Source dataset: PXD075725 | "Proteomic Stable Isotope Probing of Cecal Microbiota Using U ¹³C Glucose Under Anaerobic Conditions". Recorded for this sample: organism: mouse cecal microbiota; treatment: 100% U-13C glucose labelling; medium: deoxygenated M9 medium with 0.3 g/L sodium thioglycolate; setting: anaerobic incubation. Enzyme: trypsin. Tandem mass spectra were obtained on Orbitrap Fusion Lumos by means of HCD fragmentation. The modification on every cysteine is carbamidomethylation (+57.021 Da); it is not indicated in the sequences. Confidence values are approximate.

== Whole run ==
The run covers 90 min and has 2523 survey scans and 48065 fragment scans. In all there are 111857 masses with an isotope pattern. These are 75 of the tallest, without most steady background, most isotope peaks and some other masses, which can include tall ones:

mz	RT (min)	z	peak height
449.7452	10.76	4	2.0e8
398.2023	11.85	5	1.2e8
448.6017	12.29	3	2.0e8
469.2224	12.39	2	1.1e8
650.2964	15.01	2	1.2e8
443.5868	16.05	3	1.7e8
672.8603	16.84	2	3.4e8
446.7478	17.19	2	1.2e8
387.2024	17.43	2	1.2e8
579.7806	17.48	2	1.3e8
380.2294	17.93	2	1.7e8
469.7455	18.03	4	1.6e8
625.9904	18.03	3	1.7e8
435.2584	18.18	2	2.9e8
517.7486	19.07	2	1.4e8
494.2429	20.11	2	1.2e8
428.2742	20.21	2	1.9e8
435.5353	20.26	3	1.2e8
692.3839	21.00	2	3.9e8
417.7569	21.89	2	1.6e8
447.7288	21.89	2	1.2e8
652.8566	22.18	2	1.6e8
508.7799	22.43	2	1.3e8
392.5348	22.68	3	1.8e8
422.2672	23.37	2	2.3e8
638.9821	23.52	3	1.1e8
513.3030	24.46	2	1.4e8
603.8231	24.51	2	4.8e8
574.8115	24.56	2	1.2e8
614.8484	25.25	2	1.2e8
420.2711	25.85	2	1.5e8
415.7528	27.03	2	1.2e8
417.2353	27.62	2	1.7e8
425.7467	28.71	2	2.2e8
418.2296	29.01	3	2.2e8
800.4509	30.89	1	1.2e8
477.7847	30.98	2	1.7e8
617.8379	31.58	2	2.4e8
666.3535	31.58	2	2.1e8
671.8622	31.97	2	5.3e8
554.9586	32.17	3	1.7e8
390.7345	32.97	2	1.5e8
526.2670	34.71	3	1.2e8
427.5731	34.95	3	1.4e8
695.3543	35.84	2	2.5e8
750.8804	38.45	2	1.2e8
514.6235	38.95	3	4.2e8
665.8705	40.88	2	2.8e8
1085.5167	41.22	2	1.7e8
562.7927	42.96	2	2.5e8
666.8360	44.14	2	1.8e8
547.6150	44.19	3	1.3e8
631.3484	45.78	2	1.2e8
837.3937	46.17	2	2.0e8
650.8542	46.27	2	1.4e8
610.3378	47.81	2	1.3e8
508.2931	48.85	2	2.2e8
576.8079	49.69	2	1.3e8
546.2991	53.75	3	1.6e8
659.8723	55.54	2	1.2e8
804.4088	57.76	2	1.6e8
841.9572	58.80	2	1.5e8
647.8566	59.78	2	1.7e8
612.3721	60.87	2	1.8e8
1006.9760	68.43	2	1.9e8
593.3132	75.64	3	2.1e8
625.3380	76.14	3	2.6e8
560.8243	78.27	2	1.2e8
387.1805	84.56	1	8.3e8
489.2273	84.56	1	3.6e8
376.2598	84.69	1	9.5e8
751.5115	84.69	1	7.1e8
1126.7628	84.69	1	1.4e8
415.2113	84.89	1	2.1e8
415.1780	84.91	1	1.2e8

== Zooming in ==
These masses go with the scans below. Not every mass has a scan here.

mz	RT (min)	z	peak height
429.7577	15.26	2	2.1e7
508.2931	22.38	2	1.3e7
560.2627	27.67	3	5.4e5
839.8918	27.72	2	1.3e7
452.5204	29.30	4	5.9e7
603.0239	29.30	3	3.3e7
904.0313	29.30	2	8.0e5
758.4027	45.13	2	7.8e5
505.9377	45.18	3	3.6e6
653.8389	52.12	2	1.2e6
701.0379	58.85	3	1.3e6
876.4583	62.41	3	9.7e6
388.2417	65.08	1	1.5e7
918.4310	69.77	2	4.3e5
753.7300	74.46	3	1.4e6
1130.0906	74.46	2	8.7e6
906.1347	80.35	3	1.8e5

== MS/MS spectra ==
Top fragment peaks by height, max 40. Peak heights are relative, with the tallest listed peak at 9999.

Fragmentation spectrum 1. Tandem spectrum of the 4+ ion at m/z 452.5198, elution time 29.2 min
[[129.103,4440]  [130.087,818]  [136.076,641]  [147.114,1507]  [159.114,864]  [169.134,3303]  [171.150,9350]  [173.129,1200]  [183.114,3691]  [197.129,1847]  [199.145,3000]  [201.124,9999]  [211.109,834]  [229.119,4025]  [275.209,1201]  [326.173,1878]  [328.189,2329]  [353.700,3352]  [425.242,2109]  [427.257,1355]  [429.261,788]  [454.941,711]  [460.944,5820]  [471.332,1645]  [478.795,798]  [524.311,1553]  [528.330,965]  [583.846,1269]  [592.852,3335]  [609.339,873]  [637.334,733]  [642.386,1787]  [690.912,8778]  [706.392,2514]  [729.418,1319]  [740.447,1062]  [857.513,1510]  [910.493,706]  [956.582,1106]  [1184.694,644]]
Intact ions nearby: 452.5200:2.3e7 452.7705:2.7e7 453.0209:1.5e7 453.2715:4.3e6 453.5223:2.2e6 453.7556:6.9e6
Annotation:
129.103 → y1-H2O
130.087 → y1-NH3
147.114 → y1
169.134 → internal VP-CO
171.150 → a2
197.129 → internal VP
199.145 → b2
201.124 → internal VE-CO
211.109 → internal VE-H2O
229.119 → internal VE
275.209 → y2
326.173 → internal EVP
328.189 → b3
425.242 → internal VEVP
427.257 → b4
429.261 → y7++
460.944 → y12+++
471.332 → y4
478.795 → y8++
524.311 → b5
528.330 → y9++
583.846 → y10-H2O++
592.852 → y10++
642.386 → y11++
690.912 → y12++
729.418 → y6
740.447 → y13++
857.513 → y7
956.582 → y8
1184.694 → y10
Matches:
- VVEVPVEVVKEEPVKK	confident

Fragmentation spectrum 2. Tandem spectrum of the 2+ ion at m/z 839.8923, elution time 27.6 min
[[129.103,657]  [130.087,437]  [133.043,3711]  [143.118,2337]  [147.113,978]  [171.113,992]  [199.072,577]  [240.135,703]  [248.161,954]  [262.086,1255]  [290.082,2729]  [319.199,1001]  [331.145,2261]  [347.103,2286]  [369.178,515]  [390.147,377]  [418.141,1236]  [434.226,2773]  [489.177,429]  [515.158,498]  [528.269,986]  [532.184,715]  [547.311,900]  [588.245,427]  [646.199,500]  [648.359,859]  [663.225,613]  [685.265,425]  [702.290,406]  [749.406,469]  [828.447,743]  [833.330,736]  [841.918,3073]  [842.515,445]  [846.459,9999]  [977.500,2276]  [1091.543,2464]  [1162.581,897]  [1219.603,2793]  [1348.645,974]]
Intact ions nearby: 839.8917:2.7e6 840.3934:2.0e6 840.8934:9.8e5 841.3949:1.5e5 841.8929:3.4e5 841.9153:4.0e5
Annotation:
129.103 → y1-H2O
130.087 → y1-NH3
133.043 → immonium C(cam)
143.118 → a2
147.113 → y1
171.113 → b2
248.161 → y2
262.086 → internal CE-CO
290.082 → internal CE
319.199 → y3
331.145 → b3
347.103 → internal CEG
418.141 → internal CEGA
434.226 → y4
528.269 → internal PTTID
547.311 → y5
588.245 → b6
648.359 → y6
685.265 → b7-NH3
702.290 → b7
749.406 → y7
828.447 → y8-H2O
833.330 → b8
846.459 → y8
977.500 → y9
1091.543 → y10
1162.581 → y11
1219.603 → y12
1348.645 → y13
Matches:
- AVCEGANMPTTIDATK	confident

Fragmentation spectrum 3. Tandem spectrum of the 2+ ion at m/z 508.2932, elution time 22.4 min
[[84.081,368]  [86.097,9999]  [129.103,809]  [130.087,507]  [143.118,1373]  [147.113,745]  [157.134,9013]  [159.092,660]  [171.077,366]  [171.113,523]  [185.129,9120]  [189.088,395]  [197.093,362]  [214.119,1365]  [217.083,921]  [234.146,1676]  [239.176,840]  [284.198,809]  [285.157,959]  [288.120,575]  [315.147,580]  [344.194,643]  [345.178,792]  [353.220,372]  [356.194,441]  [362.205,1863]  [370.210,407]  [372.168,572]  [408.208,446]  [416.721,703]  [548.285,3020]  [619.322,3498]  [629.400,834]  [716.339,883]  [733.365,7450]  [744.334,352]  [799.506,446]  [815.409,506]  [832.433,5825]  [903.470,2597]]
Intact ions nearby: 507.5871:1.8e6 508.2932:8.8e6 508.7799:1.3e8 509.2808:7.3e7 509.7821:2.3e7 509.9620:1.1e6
Annotation:
84.081 → immonium K-NH3
86.097 → immonium L/I
129.103 → y1-H2O
130.087 → y1-NH3
147.113 → y1
189.088 → a2
217.083 → b2
288.120 → b3
629.400 → y6
799.506 → y8
Matches:
- TDAVGNVVLK	tentative
Probable second peptide in the scan: LAVNAWQSK [z=2] - b2 185.129, y2 234.146, b3 284.198, y3 362.205, y4 548.285, y5 619.322, y6 733.365, y7 832.433, y8 903.470

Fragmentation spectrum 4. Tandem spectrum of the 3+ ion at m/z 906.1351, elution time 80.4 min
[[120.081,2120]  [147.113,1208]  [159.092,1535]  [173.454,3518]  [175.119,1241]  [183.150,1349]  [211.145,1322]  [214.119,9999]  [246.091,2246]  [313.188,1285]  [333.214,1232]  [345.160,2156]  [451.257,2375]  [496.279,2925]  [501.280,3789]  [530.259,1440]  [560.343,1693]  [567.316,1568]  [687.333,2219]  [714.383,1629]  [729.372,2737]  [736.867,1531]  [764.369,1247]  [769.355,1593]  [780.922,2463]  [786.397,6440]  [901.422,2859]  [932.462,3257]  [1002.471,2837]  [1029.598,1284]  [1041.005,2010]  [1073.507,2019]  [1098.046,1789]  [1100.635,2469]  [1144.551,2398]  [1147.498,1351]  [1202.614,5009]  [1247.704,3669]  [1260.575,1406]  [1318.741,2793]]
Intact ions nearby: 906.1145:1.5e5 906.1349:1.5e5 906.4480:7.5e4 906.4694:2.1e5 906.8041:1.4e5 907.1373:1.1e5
Annotation:
120.081 → immonium F
159.092 → immonium W
175.119 → y1
214.119 → b2
313.188 → b3
530.259 → y4
764.369 → y6
932.462 → y8
1041.005 → y18++
1202.614 → y21++
Matches:
- VNVPILGIVENMAWFTPAPHPEER	fairly confident
Probable second peptide in the scan: NMVTGAAQMDGAIIVVAATDGPMPQTR [z=3] - b2 246.091, b3 345.160, y4 501.280, y6 729.372, y7 786.397, y8 901.422, y9 1002.471, y10 1073.507, y11 1144.551, b12 1147.498, b13 1260.575

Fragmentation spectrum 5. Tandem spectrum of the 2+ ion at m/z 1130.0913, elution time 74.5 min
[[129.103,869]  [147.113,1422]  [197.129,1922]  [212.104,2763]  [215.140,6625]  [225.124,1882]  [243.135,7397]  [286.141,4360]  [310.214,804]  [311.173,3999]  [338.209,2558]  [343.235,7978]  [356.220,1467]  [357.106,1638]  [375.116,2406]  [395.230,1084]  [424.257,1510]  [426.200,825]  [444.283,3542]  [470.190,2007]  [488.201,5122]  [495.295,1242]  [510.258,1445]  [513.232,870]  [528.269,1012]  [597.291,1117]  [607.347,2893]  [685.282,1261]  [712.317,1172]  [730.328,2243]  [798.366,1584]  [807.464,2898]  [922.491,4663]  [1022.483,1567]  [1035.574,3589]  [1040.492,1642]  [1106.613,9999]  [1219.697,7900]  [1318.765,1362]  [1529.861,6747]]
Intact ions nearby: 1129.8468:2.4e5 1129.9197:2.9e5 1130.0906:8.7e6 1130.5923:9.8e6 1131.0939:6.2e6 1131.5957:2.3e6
Annotation:
129.103 → y1-H2O
147.113 → y1
197.129 → internal PV
212.104 → internal PN
215.140 → a2
225.124 → b2-H2O
243.135 → b2
286.141 → internal LGD
311.173 → internal PNV
338.209 → b3-H2O
343.235 → y3
356.220 → b3
375.116 → internal GDSD
395.230 → b4-H2O
424.257 → internal PNVI
426.200 → internal DPNV
444.283 → y4
495.295 → internal PNVIA
510.258 → b5-H2O
528.269 → b5
597.291 → b6-H2O
607.347 → y5
712.317 → b7-H2O
730.328 → b7
807.464 → y7
922.491 → y8
1022.483 → b10-H2O
1035.574 → y9
1040.492 → b10
1106.613 → y10
1219.697 → y11
1318.765 → y12
1529.861 → y14
Matches:
- ELLGDSDPNVIAIDSIYTPVK	confident

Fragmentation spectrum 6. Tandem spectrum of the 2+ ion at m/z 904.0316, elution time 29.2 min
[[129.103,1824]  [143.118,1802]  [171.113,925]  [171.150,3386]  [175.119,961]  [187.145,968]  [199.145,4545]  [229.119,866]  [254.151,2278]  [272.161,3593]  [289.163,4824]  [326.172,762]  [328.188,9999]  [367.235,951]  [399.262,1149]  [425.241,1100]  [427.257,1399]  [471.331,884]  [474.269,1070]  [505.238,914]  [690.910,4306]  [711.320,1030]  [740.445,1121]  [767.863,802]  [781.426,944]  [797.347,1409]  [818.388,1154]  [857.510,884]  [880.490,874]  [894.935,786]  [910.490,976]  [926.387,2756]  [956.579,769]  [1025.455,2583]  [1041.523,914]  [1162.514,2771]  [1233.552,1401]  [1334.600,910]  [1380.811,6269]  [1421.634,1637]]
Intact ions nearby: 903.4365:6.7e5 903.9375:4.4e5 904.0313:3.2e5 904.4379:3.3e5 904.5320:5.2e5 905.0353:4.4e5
The same neutral mass as scan 1, at another charge and at about the same time. Recurring here: scan 1's b2, b3, b4, y4, y7, y8, y12++ and y13++.
Annotation:
129.103 → y1-H2O
171.150 → a2
199.145 → b2
229.119 → internal VE
326.172 → internal EVP
328.188 → b3
399.262 → a4
425.241 → internal VEVP
427.257 → b4
471.331 → y4
690.910 → y12++
740.445 → y13++
857.510 → y7
956.579 → y8
1380.811 → y12
Matches:
- VVEVPVEVVKEEPVKK	fairly confident

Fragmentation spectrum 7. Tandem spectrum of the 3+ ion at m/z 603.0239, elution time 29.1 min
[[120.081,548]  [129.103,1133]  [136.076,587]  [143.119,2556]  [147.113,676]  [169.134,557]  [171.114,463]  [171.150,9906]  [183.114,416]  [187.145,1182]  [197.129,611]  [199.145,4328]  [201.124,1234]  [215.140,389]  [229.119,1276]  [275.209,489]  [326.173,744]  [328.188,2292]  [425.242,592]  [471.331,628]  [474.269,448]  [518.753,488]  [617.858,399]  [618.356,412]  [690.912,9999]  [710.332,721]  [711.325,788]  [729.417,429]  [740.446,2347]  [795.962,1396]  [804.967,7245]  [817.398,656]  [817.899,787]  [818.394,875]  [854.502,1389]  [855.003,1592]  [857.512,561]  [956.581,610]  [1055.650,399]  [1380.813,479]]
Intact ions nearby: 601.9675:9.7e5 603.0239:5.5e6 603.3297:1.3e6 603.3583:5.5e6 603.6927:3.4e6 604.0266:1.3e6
The same neutral mass as scan 1, at another charge and at about the same time. Recurring here: scan 1's y1, y2, y4, y6, y7, y8, y12++ and y13++.
Annotation:
129.103 → y1-H2O
147.113 → y1
169.134 → internal VP-CO
171.150 → a2
197.129 → internal VP
199.145 → b2
201.124 → internal VE-CO
229.119 → internal VE
275.209 → y2
326.173 → internal EVP
328.188 → b3
425.242 → internal VEVP
471.331 → y4
690.912 → y12++
729.417 → y6
740.446 → y13++
795.962 → y14-H2O++
804.967 → y14++
854.502 → y15++
855.003 → y15++ M+1
857.512 → y7
956.581 → y8
1055.650 → y9
1380.813 → y12
Matches:
- VVEVPVEVVKEEPVKK	confident

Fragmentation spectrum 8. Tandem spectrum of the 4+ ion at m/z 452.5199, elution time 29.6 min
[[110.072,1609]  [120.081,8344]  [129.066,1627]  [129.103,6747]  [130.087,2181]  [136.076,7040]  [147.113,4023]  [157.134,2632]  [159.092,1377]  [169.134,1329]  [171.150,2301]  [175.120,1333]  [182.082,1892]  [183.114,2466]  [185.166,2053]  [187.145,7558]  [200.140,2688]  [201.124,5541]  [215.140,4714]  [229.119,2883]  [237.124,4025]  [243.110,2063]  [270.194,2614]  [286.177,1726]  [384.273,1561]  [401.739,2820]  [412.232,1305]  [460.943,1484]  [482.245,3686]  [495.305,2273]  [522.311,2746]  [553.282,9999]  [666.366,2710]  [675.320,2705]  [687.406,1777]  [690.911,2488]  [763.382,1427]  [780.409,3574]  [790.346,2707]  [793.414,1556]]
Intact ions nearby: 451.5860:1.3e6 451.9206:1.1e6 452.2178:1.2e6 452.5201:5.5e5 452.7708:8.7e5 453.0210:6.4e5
The same precursor as scan 1 and at about the same time. Shared peaks include that scan's y1, y12++ and y12+++.
Annotation:
129.103 → y1-H2O
130.087 → y1-NH3
147.113 → y1
171.150 → a2
460.943 → y12+++
690.911 → y12++
Matches:
- VVEVPVEVVKEEPVKK	tentative

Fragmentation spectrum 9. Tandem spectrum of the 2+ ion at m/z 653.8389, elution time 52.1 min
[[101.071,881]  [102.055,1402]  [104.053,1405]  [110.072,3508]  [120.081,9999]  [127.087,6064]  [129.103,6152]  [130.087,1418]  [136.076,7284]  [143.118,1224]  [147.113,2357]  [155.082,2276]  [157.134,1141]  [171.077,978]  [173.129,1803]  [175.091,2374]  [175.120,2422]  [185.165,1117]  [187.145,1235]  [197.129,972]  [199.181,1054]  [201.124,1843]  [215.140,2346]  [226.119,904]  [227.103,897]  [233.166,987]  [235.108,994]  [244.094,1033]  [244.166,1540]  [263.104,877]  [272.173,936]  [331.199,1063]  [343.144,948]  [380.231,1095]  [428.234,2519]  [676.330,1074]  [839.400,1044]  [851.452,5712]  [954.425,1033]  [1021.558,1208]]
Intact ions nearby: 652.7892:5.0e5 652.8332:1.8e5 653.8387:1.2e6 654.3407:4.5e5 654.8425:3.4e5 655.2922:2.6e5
Annotation:
102.055 → immonium E
104.053 → immonium M
127.087 → a2
129.103 → y1-H2O
130.087 → y1-NH3
136.076 → immonium Y
147.113 → y1
155.082 → b2
343.144 → b4
851.452 → y7
1021.558 → y9
Matches:
- GPMGLPELTTYK	fairly confident

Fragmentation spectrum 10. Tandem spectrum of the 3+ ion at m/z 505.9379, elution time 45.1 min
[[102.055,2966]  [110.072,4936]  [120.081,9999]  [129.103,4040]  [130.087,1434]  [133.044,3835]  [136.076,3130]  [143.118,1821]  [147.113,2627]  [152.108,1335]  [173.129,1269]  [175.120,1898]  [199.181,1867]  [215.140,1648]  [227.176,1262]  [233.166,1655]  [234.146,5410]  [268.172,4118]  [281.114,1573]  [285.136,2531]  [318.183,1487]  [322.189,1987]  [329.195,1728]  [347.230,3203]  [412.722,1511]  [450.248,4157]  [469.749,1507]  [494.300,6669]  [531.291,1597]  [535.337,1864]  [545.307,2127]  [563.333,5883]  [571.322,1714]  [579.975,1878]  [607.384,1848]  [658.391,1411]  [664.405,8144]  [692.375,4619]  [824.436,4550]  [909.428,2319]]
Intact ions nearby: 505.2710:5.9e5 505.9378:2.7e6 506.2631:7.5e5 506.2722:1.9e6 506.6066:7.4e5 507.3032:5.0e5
Annotation:
102.055 → immonium E
110.072 → immonium H
120.081 → immonium F
129.103 → y1-H2O
130.087 → y1-NH3
133.044 → immonium C(cam)
147.113 → y1
234.146 → y2
318.183 → internal GLF
322.189 → b3
347.230 → y3
412.722 → y7++
450.248 → b5
494.300 → y4
535.337 → a6
563.333 → b6
607.384 → y5
664.405 → y6
692.375 → b7
824.436 → y7
909.428 → b9
Matches:
- AIHAGLECGLFLSK	confident

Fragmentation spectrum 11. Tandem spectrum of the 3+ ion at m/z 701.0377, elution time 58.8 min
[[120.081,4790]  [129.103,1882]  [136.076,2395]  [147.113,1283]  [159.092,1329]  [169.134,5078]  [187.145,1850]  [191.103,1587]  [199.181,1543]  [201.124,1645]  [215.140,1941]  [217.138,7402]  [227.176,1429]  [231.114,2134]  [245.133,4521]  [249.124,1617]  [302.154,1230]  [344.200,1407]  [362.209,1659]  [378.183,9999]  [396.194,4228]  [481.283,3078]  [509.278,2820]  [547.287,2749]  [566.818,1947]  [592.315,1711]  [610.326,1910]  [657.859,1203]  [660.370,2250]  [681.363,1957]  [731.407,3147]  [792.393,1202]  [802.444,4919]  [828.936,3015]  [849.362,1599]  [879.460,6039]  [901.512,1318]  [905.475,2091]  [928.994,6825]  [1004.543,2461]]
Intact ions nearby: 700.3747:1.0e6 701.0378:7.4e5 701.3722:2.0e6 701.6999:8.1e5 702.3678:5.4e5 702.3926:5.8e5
Annotation:
129.103 → y1-H2O
147.113 → y1
159.092 → immonium W
217.138 → a2
245.133 → b2
344.200 → b3
657.859 → y11++
828.936 → y15++
879.460 → y16++
928.994 → y17++
Matches:
- LMVTGGVEPTKENIEGWIK	fairly confident

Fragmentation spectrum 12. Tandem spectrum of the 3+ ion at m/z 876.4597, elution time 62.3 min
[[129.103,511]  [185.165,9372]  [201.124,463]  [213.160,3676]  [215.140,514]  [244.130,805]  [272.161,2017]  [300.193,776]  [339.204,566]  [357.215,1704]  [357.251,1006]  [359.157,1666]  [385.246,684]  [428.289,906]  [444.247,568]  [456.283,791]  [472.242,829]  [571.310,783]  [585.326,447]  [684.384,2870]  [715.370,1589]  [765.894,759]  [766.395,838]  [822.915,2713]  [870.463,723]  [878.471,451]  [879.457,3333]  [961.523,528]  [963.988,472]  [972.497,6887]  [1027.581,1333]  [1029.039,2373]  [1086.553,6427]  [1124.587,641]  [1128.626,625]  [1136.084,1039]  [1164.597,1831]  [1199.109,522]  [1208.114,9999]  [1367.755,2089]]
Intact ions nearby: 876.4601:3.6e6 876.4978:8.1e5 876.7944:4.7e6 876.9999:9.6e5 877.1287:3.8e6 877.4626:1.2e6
Annotation:
129.103 → y1-H2O
185.165 → a2
213.160 → b2
244.130 → internal VSG
300.193 → b3
339.204 → b4-H2O
357.215 → b4
359.157 → internal SGVD
428.289 → a5
456.283 → b5
571.310 → b6
715.370 → y14++
765.894 → y15++
766.395 → y15++ M+1
822.915 → y16++
879.457 → y17++
963.988 → y18-NH3++
972.497 → y18++
1029.039 → y19++
1086.553 → y20++
1136.084 → y21++
1164.597 → y22++
1199.109 → y23-H2O++
1208.114 → y23++
Matches:
- LVSGVDIWLNTPTRPLEASGTSGEK	fairly confident

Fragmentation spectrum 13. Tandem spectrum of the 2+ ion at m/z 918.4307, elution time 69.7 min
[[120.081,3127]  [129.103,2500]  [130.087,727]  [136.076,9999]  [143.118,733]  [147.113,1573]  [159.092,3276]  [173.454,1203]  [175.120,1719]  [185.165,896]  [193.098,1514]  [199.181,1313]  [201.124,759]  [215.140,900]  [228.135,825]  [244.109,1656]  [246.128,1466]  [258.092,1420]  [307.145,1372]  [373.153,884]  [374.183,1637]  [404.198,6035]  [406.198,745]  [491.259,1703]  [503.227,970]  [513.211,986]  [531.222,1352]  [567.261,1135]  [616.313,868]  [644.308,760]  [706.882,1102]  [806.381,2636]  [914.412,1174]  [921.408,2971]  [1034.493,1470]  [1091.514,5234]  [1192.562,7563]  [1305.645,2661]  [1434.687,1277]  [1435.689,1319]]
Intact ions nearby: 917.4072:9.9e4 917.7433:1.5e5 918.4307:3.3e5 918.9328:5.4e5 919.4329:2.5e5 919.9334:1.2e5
Annotation:
159.092 → immonium W
175.120 → y1
215.140 → internal IT
244.109 → internal GW
373.153 → internal GWE
491.259 → y5
503.227 → a5
513.211 → b5-H2O
531.222 → b5
616.313 → a6
644.308 → b6
806.381 → y7
921.408 → y8
1034.493 → y9
1091.514 → y10
1192.562 → y11
1305.645 → y12
1434.687 → y13
1435.689 → y13 M+1
Matches:
- GTGWEITGLDWESGATR	confident

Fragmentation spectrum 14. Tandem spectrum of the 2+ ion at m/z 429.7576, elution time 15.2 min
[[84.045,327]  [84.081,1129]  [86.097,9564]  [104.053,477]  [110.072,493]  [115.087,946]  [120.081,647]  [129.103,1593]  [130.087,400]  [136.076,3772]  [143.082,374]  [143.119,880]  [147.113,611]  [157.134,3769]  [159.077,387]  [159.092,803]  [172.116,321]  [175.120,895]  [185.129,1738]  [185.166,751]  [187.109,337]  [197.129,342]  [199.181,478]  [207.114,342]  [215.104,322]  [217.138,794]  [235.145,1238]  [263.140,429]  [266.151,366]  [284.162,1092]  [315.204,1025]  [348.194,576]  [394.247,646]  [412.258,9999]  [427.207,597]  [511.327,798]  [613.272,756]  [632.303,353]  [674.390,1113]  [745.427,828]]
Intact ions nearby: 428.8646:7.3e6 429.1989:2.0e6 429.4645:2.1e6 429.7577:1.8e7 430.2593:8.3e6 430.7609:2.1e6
Annotation:
84.081 → immonium K-NH3
86.097 → immonium L/I
129.103 → y1-H2O
130.087 → y1-NH3
136.076 → immonium Y
147.113 → y1
157.134 → a2
185.129 → b2
197.129 → internal VP
235.145 → internal YV-CO
263.140 → internal YV
266.151 → internal PPA
315.204 → y3
348.194 → b3
394.247 → y4-H2O
412.258 → y4
511.327 → y5
674.390 → y6
745.427 → y7
Matches:
- LAYVPPAK	confident

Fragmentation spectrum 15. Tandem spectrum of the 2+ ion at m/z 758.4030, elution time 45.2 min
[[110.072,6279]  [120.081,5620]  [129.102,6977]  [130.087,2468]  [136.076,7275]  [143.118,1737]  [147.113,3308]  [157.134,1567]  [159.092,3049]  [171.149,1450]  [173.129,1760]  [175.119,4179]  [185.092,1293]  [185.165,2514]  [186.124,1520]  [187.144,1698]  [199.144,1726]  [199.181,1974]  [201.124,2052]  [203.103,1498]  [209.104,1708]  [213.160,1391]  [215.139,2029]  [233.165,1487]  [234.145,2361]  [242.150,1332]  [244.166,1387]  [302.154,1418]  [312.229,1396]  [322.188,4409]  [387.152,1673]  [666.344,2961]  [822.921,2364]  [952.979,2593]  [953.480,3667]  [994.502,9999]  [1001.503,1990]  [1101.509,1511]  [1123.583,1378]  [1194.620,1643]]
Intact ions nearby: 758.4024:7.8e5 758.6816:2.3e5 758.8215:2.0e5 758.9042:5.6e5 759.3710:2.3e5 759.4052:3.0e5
Same neutral mass as scan 10, in a different charge state and at about the same time. The peaks in common include scan 10's b3, y1 and y2.
Annotation:
110.072 → immonium H
120.081 → immonium F
129.102 → y1-H2O
130.087 → y1-NH3
147.113 → y1
157.134 → a2
234.145 → y2
242.150 → internal AGL
322.188 → b3
666.344 → y12++
953.480 → y8
1123.583 → y10
1194.620 → y11
Matches:
- AIHAGLECGLFLSK	fairly confident

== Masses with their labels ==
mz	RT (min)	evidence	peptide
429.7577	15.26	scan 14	LAYVPPAK
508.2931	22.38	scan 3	TDAVGNVVLK (uncertain)
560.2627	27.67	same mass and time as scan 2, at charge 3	AVCEGANMPTTIDATK
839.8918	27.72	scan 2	AVCEGANMPTTIDATK
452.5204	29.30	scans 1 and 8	VVEVPVEVVKEEPVKK
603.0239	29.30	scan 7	VVEVPVEVVKEEPVKK
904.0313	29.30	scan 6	VVEVPVEVVKEEPVKK
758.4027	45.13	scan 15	AIHAGLECGLFLSK
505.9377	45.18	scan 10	AIHAGLECGLFLSK
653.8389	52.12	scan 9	GPMGLPELTTYK
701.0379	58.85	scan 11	LMVTGGVEPTKENIEGWIK
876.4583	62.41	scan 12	LVSGVDIWLNTPTRPLEASGTSGEK
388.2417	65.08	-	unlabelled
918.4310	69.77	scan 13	GTGWEITGLDWESGATR
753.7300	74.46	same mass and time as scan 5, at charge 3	ELLGDSDPNVIAIDSIYTPVK
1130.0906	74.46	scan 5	ELLGDSDPNVIAIDSIYTPVK
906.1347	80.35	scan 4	VNVPILGIVENMAWFTPAPHPEER